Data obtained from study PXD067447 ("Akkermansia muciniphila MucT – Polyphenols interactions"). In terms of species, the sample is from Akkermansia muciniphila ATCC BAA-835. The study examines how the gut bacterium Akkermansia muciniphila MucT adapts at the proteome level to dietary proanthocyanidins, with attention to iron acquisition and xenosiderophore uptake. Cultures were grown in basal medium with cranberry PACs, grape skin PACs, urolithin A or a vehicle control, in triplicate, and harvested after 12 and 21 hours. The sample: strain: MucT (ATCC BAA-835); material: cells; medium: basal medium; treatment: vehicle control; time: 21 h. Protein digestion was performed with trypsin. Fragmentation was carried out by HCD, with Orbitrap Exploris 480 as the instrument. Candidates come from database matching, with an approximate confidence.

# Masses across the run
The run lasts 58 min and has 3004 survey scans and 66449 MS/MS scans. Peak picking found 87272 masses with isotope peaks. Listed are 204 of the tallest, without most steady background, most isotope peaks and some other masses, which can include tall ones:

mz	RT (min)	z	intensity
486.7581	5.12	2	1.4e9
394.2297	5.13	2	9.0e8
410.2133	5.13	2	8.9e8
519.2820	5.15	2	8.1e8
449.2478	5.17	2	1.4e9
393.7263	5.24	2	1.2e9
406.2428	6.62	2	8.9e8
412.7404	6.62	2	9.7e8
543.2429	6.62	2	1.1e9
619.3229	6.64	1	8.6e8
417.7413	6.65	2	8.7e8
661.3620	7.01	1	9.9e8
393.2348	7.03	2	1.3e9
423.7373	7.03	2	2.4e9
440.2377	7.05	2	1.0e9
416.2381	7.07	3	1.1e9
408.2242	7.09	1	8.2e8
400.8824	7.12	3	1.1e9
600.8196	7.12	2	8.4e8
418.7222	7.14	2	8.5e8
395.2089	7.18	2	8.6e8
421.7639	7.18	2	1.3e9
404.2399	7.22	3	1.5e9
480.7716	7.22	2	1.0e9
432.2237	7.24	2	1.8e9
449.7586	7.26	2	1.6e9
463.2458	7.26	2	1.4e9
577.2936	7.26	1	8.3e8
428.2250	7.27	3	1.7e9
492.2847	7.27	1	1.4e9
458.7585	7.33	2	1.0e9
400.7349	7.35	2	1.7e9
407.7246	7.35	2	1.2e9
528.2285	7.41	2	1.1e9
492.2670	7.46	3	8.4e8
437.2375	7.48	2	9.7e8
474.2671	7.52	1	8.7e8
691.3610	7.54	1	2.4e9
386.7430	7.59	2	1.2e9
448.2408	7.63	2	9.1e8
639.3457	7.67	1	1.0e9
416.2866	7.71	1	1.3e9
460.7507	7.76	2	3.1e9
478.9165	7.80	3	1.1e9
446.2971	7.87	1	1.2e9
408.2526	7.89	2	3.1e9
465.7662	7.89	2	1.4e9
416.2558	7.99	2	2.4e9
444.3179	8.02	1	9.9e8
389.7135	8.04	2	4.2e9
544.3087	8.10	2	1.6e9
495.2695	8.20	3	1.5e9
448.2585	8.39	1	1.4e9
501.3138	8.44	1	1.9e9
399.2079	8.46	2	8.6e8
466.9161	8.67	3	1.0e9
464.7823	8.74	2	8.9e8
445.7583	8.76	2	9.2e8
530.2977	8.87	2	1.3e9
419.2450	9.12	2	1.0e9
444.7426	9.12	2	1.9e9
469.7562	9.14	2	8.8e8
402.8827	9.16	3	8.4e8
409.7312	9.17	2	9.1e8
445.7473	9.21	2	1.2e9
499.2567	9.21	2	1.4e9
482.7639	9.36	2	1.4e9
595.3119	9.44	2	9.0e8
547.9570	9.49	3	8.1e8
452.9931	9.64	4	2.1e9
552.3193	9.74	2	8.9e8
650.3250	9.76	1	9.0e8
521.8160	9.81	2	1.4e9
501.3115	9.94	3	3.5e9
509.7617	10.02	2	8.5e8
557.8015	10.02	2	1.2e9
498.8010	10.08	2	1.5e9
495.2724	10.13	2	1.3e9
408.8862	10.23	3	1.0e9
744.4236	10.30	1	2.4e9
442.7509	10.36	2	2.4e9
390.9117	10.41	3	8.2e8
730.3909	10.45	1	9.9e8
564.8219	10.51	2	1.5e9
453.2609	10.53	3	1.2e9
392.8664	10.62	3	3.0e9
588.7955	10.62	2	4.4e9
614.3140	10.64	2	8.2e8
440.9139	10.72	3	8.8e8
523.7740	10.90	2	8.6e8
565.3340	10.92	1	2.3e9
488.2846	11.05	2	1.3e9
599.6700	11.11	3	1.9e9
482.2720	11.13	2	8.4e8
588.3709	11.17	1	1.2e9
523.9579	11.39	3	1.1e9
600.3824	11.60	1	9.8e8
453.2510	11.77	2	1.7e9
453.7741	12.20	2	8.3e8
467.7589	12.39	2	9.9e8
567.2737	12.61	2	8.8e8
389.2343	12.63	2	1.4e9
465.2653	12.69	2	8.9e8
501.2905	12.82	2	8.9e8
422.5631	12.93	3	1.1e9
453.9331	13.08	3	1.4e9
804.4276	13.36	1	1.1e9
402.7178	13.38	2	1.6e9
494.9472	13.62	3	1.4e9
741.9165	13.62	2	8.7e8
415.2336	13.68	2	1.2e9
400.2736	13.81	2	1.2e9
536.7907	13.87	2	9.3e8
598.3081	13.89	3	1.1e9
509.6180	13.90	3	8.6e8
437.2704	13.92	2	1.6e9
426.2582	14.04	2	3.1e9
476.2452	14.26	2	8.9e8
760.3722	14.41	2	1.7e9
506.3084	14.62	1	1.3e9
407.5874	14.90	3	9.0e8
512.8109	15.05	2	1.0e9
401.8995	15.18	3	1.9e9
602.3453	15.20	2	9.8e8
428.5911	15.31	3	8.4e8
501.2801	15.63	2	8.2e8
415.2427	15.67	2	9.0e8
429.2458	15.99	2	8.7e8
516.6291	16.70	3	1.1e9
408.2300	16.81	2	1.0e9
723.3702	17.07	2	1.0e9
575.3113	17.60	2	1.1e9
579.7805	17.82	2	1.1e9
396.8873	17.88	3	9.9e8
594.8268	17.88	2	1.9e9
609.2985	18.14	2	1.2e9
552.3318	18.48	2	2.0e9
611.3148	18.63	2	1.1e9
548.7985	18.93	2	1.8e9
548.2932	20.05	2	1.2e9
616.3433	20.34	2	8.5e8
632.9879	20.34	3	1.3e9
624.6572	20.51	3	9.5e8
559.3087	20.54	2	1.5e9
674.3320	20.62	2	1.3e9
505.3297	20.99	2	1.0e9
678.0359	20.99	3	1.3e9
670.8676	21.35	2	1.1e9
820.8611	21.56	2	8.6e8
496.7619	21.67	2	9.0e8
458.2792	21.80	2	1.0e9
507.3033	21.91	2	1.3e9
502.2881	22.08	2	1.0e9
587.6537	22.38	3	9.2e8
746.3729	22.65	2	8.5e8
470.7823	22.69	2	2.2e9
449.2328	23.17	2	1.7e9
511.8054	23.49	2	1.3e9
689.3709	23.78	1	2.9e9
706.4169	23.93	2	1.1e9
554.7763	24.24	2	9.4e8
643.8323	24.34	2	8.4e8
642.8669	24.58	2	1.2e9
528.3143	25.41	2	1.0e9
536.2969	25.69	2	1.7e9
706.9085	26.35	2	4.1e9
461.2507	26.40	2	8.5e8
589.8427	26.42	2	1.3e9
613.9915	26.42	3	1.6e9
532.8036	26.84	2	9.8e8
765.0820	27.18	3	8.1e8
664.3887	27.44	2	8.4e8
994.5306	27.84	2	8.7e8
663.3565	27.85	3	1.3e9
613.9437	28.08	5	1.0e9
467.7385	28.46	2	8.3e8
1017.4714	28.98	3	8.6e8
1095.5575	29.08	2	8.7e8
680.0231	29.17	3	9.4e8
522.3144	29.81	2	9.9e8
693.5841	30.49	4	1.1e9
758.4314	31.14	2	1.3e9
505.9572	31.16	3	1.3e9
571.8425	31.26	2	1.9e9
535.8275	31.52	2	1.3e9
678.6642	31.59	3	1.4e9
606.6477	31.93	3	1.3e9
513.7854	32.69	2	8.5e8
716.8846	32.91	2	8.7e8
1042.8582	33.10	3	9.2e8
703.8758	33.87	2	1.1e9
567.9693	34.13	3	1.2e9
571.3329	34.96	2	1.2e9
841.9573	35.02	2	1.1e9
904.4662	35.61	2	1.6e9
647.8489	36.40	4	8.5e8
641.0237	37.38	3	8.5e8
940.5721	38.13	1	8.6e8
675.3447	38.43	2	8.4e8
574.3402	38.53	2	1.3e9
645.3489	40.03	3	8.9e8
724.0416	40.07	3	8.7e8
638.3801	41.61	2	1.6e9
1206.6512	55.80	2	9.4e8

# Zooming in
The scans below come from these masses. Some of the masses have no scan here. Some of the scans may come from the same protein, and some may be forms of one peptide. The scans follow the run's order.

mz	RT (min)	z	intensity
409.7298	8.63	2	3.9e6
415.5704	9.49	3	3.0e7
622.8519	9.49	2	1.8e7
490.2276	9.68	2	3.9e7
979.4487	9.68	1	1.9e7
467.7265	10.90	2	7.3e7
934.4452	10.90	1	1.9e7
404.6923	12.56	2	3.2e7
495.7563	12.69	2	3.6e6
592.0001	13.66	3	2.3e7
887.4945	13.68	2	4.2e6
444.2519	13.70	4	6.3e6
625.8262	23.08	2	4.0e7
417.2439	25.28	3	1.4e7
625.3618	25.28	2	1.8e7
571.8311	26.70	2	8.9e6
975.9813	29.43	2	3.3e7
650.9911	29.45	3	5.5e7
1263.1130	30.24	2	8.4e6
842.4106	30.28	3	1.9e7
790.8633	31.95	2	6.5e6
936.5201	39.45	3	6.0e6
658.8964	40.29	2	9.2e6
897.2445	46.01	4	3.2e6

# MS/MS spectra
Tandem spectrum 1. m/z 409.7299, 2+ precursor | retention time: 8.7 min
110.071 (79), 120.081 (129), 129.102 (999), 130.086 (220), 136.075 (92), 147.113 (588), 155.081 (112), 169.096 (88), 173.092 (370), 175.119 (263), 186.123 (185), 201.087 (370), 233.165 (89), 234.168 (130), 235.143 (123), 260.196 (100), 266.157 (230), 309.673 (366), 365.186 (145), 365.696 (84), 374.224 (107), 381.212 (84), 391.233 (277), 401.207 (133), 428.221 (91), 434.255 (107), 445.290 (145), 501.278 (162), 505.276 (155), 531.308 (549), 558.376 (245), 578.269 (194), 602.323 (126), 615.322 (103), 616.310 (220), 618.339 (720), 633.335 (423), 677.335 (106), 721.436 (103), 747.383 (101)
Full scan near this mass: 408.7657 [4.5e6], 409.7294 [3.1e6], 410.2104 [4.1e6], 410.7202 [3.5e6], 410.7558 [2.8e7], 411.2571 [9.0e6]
Interpreted peaks: 147.11 = y1; 391.23 = y3; 505.28 = y4; 633.34 = y5; 186.12 = b2; 428.22 = b4; 129.10 = y1-H2O; 130.09 = y1-NH3; 616.31 = y5-NH3; 169.10 = b2-NH3; 120.08 = imm(F)
Peptide: GKQNPFK (prob. 99%)
Protein: Alpha-2-macroglobulin domain protein (Amuc_1565, B2ULJ9)

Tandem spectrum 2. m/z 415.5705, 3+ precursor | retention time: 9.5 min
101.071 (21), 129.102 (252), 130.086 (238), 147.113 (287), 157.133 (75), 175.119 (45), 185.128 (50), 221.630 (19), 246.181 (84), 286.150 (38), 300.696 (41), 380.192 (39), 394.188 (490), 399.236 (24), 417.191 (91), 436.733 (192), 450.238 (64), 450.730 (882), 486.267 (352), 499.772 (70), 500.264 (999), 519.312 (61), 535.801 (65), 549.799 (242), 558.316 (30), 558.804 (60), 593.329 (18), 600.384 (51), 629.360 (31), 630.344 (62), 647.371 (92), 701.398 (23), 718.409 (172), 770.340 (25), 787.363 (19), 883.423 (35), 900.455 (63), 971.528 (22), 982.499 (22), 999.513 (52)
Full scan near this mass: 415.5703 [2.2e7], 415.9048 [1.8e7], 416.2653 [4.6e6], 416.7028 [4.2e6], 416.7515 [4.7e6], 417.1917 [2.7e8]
Interpreted peaks: 147.11 = y1; 246.18 = y2; 221.63 = b3++; 286.15 = b4++; 787.36 = b6; 394.19 = b6++; 900.46 = b7; 450.73 = b7++; 999.51 = b8; 500.26 = b8++; 549.80 = b9++; 129.10 = y1-H2O; 130.09 = y1-NH3; 535.80 = y9-H2O++; 770.34 = b6-NH3; 883.42 = b7-NH3; 982.50 = b8-NH3; 971.53 = a8
Peptide: RREESELVVK (prob. 99%)
Protein: Alpha-2-macroglobulin domain protein (Amuc_1565, B2ULJ9)

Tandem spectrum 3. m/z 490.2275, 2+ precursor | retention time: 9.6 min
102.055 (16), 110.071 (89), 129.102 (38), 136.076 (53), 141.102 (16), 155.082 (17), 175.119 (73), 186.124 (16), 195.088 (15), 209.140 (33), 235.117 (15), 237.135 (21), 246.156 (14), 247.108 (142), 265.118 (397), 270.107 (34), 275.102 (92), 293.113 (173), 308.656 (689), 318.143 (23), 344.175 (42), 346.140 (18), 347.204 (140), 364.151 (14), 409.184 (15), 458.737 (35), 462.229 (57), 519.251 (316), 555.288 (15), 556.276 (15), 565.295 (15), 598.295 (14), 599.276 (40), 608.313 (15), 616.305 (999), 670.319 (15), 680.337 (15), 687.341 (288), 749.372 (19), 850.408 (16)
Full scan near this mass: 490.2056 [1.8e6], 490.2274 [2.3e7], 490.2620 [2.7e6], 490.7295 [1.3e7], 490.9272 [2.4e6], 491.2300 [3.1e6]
Interpreted peaks: 175.12 = y1; 246.16 = y2; 347.20 = y3; 462.23 = y4; 519.25 = y5; 616.31 = y6; 308.66 = y6++; 687.34 = y7; 344.18 = y7++; 850.41 = y8; 293.11 = b2; 364.15 = b3; 598.30 = y6-H2O; 599.28 = y6-NH3; 670.32 = y7-NH3; 275.10 = b2-H2O; 346.14 = b3-H2O; 102.06 = a1; 265.12 = a2; 155.08 = int. PG; 270.11 = int. PGD; 136.08 = imm(Y)
Peptide: EYAPGDTAR (prob. 99%)
Protein: Alpha-2-macroglobulin domain protein (Amuc_1565, B2ULJ9)

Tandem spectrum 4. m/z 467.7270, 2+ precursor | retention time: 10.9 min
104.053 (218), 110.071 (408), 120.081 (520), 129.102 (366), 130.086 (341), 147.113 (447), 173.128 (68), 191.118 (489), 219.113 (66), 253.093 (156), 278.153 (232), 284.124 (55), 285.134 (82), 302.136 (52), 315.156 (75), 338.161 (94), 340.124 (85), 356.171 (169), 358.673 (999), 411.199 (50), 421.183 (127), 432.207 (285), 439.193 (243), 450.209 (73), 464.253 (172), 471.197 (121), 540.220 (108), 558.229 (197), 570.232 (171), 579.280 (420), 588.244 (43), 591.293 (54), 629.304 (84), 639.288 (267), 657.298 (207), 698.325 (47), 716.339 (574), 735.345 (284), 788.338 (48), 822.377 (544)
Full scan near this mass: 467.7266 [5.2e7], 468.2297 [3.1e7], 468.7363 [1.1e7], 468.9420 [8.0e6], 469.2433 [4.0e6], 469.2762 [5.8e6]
Interpreted peaks: 147.11 = y1; 278.15 = y2; 464.25 = y4; 579.28 = y5; 716.34 = y6; 358.67 = y6++; 432.21 = y7++; 219.11 = b2; 356.17 = b3; 471.20 = b4; 558.23 = b5; 657.30 = b6; 788.34 = b7; 129.10 = y1-H2O; 130.09 = y1-NH3; 698.33 = y6-H2O; 338.16 = b3-H2O; 540.22 = b5-H2O; 639.29 = b6-H2O; 191.12 = a2; 629.30 = a6; 253.09 = int. HD; 284.12 = int. DSV-H2O; 285.13 = int. FH; 302.14 = int. DSV; 340.12 = int. HDS; 439.19 = int. HDSV; 104.05 = imm(M); 110.07 = imm(H); 120.08 = imm(F)
Peptide: AFHDSVMK (prob. 99%)
Protein: Alpha-2-macroglobulin domain protein (Amuc_1565, B2ULJ9)

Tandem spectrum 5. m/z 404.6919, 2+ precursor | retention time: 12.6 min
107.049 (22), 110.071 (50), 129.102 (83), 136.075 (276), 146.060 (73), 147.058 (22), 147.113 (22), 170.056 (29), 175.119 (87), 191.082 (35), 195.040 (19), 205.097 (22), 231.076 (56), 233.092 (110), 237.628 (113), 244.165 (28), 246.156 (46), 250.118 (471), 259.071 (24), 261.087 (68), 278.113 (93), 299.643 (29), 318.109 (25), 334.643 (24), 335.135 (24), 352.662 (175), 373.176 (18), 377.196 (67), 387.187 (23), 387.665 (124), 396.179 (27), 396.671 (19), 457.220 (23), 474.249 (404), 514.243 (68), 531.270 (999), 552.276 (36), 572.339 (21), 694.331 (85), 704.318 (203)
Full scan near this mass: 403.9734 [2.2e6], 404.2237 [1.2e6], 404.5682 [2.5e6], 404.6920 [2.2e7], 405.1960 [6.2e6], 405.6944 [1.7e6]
Interpreted peaks: 175.12 = y1; 246.16 = y2; 377.20 = y3; 474.25 = y4; 237.63 = y4++; 531.27 = y5; 694.33 = y6; 278.11 = b2; 335.14 = b3; 457.22 = y4-NH3; 514.24 = y5-NH3; 261.09 = b2-NH3; 318.11 = b3-NH3; 250.12 = a2; 396.18 = prec-NH3++; 136.08 = imm(Y)
Peptide: NYGPMAR (prob. 99%)
Protein: Alpha-2-macroglobulin domain protein (Amuc_1565, B2ULJ9)

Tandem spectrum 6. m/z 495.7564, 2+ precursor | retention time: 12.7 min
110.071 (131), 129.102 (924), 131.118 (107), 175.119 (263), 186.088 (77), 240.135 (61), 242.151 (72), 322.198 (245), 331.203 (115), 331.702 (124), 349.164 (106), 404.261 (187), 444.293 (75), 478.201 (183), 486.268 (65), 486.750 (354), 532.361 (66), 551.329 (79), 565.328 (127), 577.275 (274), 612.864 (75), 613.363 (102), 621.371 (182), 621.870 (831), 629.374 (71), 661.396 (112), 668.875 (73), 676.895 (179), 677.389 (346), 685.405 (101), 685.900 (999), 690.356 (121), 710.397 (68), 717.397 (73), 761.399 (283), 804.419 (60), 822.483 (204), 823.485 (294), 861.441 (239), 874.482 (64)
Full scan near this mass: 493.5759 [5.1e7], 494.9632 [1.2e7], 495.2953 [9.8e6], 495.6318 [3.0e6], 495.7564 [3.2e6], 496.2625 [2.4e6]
Interpreted peaks: 175.12 = y1; 349.16 = y2; 478.20 = y3; 577.28 = y4; 690.36 = y5; 761.40 = y6; 486.75 = prec-H2O++
Peptide: QTALVEC(pam)R (prob. 90%)
Protein: Alpha-2-macroglobulin domain protein (Amuc_1565, B2ULJ9)

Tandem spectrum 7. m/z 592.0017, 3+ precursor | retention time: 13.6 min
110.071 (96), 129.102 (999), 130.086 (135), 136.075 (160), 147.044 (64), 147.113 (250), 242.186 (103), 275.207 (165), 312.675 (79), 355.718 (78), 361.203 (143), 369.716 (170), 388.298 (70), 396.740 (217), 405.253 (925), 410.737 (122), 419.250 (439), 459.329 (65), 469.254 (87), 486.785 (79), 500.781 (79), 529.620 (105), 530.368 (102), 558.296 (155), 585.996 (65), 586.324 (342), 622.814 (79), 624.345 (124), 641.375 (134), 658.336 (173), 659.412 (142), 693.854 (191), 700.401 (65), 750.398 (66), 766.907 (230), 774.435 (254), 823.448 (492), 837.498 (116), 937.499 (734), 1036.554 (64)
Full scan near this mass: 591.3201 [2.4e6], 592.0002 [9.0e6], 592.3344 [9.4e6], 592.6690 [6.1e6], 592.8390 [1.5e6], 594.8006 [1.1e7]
Interpreted peaks: 147.11 = y1; 275.21 = y2; 459.33 = y4; 530.37 = y5; 659.41 = y6; 774.44 = y7; 937.50 = y8; 469.25 = y8++; 766.91 = y13++; 823.45 = y14++; 242.19 = b2; 641.38 = b5; 369.72 = b6++; 837.50 = b7; 419.25 = b7++; 500.78 = b8++; 558.30 = b9++; 622.81 = b10++; 658.34 = b11++; 693.85 = b12++; 750.40 = b13++; 129.10 = y1-H2O; 130.09 = y1-NH3; 312.68 = b5-NH3++; 361.20 = b6-NH3++; 410.74 = b7-NH3++; 586.00 = prec-H2O+++; 586.32 = prec-NH3+++; 136.08 = imm(Y)
Peptide: KLERNPVYDEAALKK (prob. 99%)
Protein: Alpha-2-macroglobulin domain protein (Amuc_1565, B2ULJ9)

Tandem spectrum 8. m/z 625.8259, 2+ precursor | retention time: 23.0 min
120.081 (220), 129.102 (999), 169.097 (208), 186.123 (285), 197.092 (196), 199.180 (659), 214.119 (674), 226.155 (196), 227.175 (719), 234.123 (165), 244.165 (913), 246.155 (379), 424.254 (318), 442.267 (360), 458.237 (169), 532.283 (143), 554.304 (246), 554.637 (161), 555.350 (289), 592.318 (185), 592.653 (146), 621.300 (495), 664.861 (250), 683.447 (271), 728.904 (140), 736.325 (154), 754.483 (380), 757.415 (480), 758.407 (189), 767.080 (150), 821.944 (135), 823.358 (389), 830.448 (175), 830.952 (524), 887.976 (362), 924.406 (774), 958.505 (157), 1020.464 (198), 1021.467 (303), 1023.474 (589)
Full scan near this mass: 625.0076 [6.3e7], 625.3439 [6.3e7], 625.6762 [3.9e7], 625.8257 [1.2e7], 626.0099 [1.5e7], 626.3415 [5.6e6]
Interpreted peaks: 246.16 = y2; 458.24 = y4; 621.30 = y5; 736.33 = y6; 823.36 = y7; 924.41 = y8; 1023.47 = y9; 227.18 = b2; 199.18 = a2
Peptide: LLVTSDYPDAR isolated at M+1 (prob. 99%)
Protein: Alpha-2-macroglobulin domain protein (Amuc_1565, B2ULJ9)

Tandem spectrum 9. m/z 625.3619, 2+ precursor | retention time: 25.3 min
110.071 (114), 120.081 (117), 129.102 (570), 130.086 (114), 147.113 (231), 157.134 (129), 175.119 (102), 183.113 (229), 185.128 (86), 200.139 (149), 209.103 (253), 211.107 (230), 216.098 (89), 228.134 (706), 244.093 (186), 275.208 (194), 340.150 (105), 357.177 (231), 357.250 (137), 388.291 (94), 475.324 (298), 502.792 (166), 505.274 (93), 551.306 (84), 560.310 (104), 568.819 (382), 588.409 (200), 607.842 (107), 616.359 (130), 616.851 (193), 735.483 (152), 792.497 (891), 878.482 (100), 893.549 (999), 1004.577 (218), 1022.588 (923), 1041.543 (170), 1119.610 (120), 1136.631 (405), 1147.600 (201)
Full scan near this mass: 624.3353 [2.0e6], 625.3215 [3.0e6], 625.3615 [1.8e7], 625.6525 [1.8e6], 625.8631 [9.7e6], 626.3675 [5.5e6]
Interpreted peaks: 147.11 = y1; 275.21 = y2; 388.29 = y3; 475.32 = y4; 588.41 = y5; 735.48 = y6; 792.50 = y7; 893.55 = y8; 1022.59 = y9; 1136.63 = y10; 568.82 = y10++; 228.13 = b2; 357.18 = b3; 129.10 = y1-H2O; 130.09 = y1-NH3; 1004.58 = y9-H2O; 502.79 = y9-H2O++; 1119.61 = y10-NH3; 560.31 = y10-NH3++; 211.11 = b2-NH3; 340.15 = b3-NH3; 200.14 = a2; 616.36 = prec-H2O++; 616.85 = prec-NH3++; 216.10 = int. NE-CO; 244.09 = int. NE; 120.08 = imm(F)
Peptide: LNETGFLSLKK (prob. 99%)
Protein: Alpha-2-macroglobulin domain protein (Amuc_1565, B2ULJ9)

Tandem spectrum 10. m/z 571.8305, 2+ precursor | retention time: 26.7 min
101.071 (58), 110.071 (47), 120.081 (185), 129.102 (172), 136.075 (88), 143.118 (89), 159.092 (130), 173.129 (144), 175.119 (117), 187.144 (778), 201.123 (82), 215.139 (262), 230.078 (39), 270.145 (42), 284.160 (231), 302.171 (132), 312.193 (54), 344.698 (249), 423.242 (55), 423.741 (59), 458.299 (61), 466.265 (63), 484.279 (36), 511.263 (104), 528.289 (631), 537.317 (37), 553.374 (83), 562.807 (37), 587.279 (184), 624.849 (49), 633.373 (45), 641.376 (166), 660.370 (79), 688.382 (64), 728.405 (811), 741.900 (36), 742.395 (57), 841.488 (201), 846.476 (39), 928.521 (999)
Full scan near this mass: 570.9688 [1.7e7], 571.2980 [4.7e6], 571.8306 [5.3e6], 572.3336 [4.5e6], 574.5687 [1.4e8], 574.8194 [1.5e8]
Interpreted peaks: 175.12 = y1; 528.29 = y4; 641.38 = y5; 728.41 = y6; 841.49 = y7; 928.52 = y8; 215.14 = b2; 302.17 = b3; 511.26 = y4-NH3; 284.16 = b3-H2O; 484.28 = b5-H2O; 187.14 = a2; 173.13 = int. LS-CO; 201.12 = int. LS; 101.07 = imm(Q)
Peptide: TLSISLPQQR (prob. 99%)
Protein: Alpha-2-macroglobulin domain protein (Amuc_1565, B2ULJ9)

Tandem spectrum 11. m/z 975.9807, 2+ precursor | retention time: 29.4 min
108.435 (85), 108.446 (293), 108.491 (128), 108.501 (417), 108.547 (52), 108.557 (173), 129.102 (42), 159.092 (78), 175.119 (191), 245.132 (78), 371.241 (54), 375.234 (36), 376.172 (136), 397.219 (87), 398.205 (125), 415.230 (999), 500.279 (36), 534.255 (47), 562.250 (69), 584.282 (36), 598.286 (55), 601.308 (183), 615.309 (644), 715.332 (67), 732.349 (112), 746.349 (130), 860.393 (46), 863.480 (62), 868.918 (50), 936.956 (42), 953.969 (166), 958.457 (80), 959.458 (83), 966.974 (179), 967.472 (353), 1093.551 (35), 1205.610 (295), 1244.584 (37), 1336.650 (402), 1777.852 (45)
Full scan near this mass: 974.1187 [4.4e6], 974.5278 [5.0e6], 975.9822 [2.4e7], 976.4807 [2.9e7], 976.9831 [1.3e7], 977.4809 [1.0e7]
Interpreted peaks: 175.12 = y1; 375.23 = y3; 863.48 = y8; 1205.61 = y11; 1336.65 = y12; 868.92 = y15++; 371.24 = b3; 500.28 = b4; 615.31 = b5; 746.35 = b6; 1244.58 = b11; 715.33 = b13++; 860.39 = y15-NH3++; 598.29 = b5-NH3; 966.97 = prec-H2O++; 967.47 = prec-NH3++
Peptide: LTREDMPNMGVNAFTVR (prob. 99%)
Protein: Alpha-2-macroglobulin domain protein (Amuc_1565, B2ULJ9)

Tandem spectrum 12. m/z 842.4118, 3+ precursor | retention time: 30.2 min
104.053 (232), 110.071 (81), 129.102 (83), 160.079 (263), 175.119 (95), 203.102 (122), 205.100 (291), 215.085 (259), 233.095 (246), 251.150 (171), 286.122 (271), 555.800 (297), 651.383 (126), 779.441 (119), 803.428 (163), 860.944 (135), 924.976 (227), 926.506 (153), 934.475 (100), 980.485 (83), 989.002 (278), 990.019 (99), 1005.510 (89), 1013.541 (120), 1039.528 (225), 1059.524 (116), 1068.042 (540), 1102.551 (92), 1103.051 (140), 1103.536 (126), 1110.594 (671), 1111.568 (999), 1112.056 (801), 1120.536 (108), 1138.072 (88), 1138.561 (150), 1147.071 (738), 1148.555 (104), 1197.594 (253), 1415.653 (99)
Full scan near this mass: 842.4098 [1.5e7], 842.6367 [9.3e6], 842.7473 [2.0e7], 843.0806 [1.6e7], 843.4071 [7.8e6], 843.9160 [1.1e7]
Interpreted peaks: 175.12 = y1; 651.38 = y5; 779.44 = y6; 926.51 = y7; 1013.54 = y8; 1110.59 = y9; 555.80 = y9++; 803.43 = y14++; 860.94 = y15++; 924.98 = y16++; 989.00 = y17++; 1039.53 = y18++; 1068.04 = y19++; 1147.07 = y21++; 1197.59 = y22++; 233.10 = b2; 980.49 = y17-NH3++; 1059.52 = y19-NH3++; 1102.55 = y20-H2O++; 1103.05 = y20-NH3++; 1138.07 = y21-H2O++; 1138.56 = y21-NH3++; 215.09 = b2-H2O; 286.12 = b3-H2O; 205.10 = a2; 104.05 = imm(M)
Peptide: MTASGTQQDRGPGQPSFQSLLYR (prob. 99%)
Protein: Alpha-2-macroglobulin domain protein (Amuc_1565, B2ULJ9)

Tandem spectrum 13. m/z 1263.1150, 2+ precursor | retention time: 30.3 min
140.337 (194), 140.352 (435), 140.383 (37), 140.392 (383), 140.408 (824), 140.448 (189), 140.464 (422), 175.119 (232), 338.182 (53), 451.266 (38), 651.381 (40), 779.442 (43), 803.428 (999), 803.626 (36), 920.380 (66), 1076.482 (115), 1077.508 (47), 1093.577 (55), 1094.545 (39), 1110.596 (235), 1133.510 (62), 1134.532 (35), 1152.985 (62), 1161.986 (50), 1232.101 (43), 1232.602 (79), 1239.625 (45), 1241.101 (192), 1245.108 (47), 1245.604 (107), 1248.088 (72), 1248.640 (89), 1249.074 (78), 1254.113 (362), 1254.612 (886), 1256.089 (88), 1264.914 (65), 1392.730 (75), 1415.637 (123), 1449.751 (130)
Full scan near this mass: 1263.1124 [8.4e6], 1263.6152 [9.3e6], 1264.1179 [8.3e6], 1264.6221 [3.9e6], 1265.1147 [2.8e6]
Same neutral mass as scan 12, in a different charge state and at about the same time. Shared peaks include scan 12's y1, y5, y6, y9 and y14++.
Interpreted peaks: 175.12 = y1; 338.18 = y2; 451.27 = y3; 651.38 = y5; 779.44 = y6; 1110.60 = y9; 1392.73 = y12; 1449.75 = y13; 803.43 = y14++; 920.38 = b9; 1076.48 = b10; 1133.51 = b11; 1415.64 = b14; 1093.58 = y9-NH3; 1254.11 = prec-H2O++; 1254.61 = prec-NH3++
Peptide: MTASGTQQDRGPGQPSFQSLLYR (prob. 90%)
Protein: Alpha-2-macroglobulin domain protein (Amuc_1565, B2ULJ9)

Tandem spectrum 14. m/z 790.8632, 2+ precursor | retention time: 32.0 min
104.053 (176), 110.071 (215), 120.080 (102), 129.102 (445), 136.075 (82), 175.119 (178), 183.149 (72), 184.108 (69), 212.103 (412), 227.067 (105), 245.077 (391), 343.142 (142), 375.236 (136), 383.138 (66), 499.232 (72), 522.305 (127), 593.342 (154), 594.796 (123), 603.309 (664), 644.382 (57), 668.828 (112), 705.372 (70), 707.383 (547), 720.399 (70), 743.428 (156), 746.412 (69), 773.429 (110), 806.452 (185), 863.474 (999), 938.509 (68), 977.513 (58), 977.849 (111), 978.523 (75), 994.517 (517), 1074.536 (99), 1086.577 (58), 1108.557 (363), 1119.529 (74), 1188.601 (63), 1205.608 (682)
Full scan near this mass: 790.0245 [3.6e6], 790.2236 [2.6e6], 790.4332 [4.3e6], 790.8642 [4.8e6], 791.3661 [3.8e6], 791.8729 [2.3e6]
Relative to scan 11, the neutral mass is about 370.23 Da lighter. The peaks in common include that scan's y1, y3, y8 and y11. Moved by the same mass: scan 11's b5 to 245.08 (b2 here).
Interpreted peaks: 175.12 = y1; 375.24 = y3; 522.31 = y4; 593.34 = y5; 707.38 = y6; 806.45 = y7; 863.47 = y8; 994.52 = y9; 1108.56 = y10; 1205.61 = y11; 603.31 = y11++; 668.83 = y12++; 245.08 = b2; 594.80 = y11-NH3++; 227.07 = b2-H2O; 184.11 = int. PN-CO; 212.10 = int. PN; 343.14 = int. MPN; 499.23 = int. PNMGV; 104.05 = imm(M); 120.08 = imm(F)
Peptide: EDMPNMGVNAFTVR (prob. 99%)
Protein: Alpha-2-macroglobulin domain protein (Amuc_1565, B2ULJ9)

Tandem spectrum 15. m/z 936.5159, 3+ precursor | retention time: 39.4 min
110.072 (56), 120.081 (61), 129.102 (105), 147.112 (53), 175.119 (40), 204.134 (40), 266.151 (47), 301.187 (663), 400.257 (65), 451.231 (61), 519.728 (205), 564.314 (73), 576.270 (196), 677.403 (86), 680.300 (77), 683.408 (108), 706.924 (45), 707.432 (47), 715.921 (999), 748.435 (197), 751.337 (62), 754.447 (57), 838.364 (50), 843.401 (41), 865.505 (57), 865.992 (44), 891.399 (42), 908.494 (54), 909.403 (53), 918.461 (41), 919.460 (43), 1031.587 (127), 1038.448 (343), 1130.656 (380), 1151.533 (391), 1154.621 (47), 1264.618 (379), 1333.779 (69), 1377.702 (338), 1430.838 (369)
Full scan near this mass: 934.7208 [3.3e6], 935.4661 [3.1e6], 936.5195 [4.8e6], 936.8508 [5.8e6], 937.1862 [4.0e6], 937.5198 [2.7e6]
Interpreted peaks: 147.11 = y1; 204.13 = y2; 301.19 = y3; 400.26 = y4; 683.41 = y7; 754.45 = y8; 1333.78 = y14; 1430.84 = y15; 715.92 = y15++; 680.30 = b6; 751.34 = b7; 838.36 = b8; 909.40 = b9; 1038.45 = b10; 519.73 = b10++; 1151.53 = b11; 576.27 = b11++; 1264.62 = b12; 1377.70 = b13; 129.10 = y1-H2O; 891.40 = b9-H2O; 266.15 = int. PPA; 451.23 = int. LHEA; 564.31 = int. PPAGQL; 110.07 = imm(H)
Peptide: NGELHEASAELLIPPAGQLLAPSVVPGK (prob. 99%)
Protein: Alpha-2-macroglobulin domain protein (Amuc_1565, B2ULJ9)

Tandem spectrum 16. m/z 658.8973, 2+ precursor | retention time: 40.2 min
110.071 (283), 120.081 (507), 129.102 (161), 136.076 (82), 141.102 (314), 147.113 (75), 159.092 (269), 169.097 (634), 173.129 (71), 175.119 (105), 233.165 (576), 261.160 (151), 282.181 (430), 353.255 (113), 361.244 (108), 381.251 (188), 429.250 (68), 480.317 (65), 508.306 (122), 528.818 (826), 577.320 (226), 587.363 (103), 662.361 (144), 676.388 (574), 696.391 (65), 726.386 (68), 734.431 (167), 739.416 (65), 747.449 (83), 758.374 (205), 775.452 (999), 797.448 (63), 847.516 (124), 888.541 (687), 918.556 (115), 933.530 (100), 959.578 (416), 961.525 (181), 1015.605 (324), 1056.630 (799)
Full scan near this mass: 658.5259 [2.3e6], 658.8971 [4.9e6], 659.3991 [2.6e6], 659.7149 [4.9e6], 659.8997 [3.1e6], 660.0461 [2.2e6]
Interpreted peaks: 147.11 = y1; 361.24 = y3; 577.32 = y5; 676.39 = y6; 775.45 = y7; 888.54 = y8; 959.58 = y9; 1056.63 = y10; 528.82 = y10++; 261.16 = b2; 429.25 = b4; 129.10 = y1-H2O; 233.17 = a2; 141.10 = int. PA-CO; 169.10 = int. PA; 282.18 = int. LPA; 381.25 = int. PALV; 480.32 = int. PALVV; 120.08 = imm(F)
Peptide: FLPALVVTDTLK (prob. 99%)
Protein: Alpha-2-macroglobulin domain protein (Amuc_1565, B2ULJ9)

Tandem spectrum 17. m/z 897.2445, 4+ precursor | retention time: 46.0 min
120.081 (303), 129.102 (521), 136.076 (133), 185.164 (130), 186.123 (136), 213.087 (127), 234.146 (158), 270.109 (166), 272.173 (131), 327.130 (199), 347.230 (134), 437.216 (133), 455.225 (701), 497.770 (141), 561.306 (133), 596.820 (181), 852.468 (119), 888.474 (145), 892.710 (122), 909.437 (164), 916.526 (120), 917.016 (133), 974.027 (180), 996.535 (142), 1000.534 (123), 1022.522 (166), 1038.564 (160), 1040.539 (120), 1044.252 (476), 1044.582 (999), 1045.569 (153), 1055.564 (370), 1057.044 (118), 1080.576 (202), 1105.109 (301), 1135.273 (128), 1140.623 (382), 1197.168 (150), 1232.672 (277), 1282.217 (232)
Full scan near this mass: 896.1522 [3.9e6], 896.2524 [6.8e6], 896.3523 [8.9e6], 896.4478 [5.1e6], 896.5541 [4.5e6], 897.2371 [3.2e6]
Interpreted peaks: 234.15 = y2; 347.23 = y3; 852.47 = y15++; 916.53 = y16++; 974.03 = y17++; 1055.56 = y18++; 1105.11 = y19++; 1140.62 = y20++; 1197.17 = y21++; 1232.67 = y22++; 1282.22 = y23++; 1044.25 = y29+++; 270.11 = b3; 327.13 = b4; 455.23 = b5; 909.44 = b10; 1022.52 = b11; 561.31 = b12++; 596.82 = b13++; 129.10 = y1-H2O; 437.22 = b5-H2O; 186.12 = int. GK; 213.09 = int. PD; 136.08 = imm(Y); 1044.58 = y29+++ isotope
Peptide: GPDGKPVSNGIVALAVYDKALEYIARPNITDISK isolated at M+1 (prob. 90%)
Protein: Alpha-2-macroglobulin domain protein (Amuc_1565, B2ULJ9)

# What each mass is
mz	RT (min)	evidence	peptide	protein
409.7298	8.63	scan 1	GKQNPFK	Alpha-2-macroglobulin domain protein (B2ULJ9)
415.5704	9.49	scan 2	RREESELVVK	Alpha-2-macroglobulin domain protein (B2ULJ9)
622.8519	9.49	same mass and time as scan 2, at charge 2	RREESELVVK	Alpha-2-macroglobulin domain protein (B2ULJ9)
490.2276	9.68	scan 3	EYAPGDTAR	Alpha-2-macroglobulin domain protein (B2ULJ9)
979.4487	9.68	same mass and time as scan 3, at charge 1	EYAPGDTAR	Alpha-2-macroglobulin domain protein (B2ULJ9)
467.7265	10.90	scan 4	AFHDSVMK	Alpha-2-macroglobulin domain protein (B2ULJ9)
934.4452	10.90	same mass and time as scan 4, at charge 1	AFHDSVMK	Alpha-2-macroglobulin domain protein (B2ULJ9)
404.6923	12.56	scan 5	NYGPMAR	Alpha-2-macroglobulin domain protein (B2ULJ9)
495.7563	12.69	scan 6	QTALVEC(pam)R	Alpha-2-macroglobulin domain protein (B2ULJ9)
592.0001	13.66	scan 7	KLERNPVYDEAALKK	Alpha-2-macroglobulin domain protein (B2ULJ9)
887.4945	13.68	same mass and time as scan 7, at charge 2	KLERNPVYDEAALKK	Alpha-2-macroglobulin domain protein (B2ULJ9)
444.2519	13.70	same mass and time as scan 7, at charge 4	KLERNPVYDEAALKK	Alpha-2-macroglobulin domain protein (B2ULJ9)
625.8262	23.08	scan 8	LLVTSDYPDAR isolated at M+1	Alpha-2-macroglobulin domain protein (B2ULJ9)
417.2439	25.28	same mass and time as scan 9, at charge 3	LNETGFLSLKK	Alpha-2-macroglobulin domain protein (B2ULJ9)
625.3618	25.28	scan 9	LNETGFLSLKK	Alpha-2-macroglobulin domain protein (B2ULJ9)
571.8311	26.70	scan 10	TLSISLPQQR	Alpha-2-macroglobulin domain protein (B2ULJ9)
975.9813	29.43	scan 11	LTREDMPNMGVNAFTVR	Alpha-2-macroglobulin domain protein (B2ULJ9)
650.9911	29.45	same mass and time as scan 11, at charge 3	LTREDMPNMGVNAFTVR	Alpha-2-macroglobulin domain protein (B2ULJ9)
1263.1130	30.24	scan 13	MTASGTQQDRGPGQPSFQSLLYR	Alpha-2-macroglobulin domain protein (B2ULJ9)
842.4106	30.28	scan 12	MTASGTQQDRGPGQPSFQSLLYR	Alpha-2-macroglobulin domain protein (B2ULJ9)
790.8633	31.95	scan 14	EDMPNMGVNAFTVR	Alpha-2-macroglobulin domain protein (B2ULJ9)
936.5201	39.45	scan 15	NGELHEASAELLIPPAGQLLAPSVVPGK	Alpha-2-macroglobulin domain protein (B2ULJ9)
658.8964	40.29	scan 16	FLPALVVTDTLK	Alpha-2-macroglobulin domain protein (B2ULJ9)
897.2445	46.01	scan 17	GPDGKPVSNGIVALAVYDKALEYIARPNITDISK isolated at M+1	Alpha-2-macroglobulin domain protein (B2ULJ9)

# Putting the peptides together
- Scans 1, 2, 3, 4, 5, 6, 7, 8, 9, 10, 11, 12, 13, 14, 15, 16 and 17: 16 peptides of Alpha-2-macroglobulin domain protein (Amuc_1565, B2ULJ9). These scans cover residues 1040-1046, 1058-1077, 1099-1151, 1168-1201, 1207-1247, 1514-1533, 1564-1575 and 1600-1622 of its 2125 residues.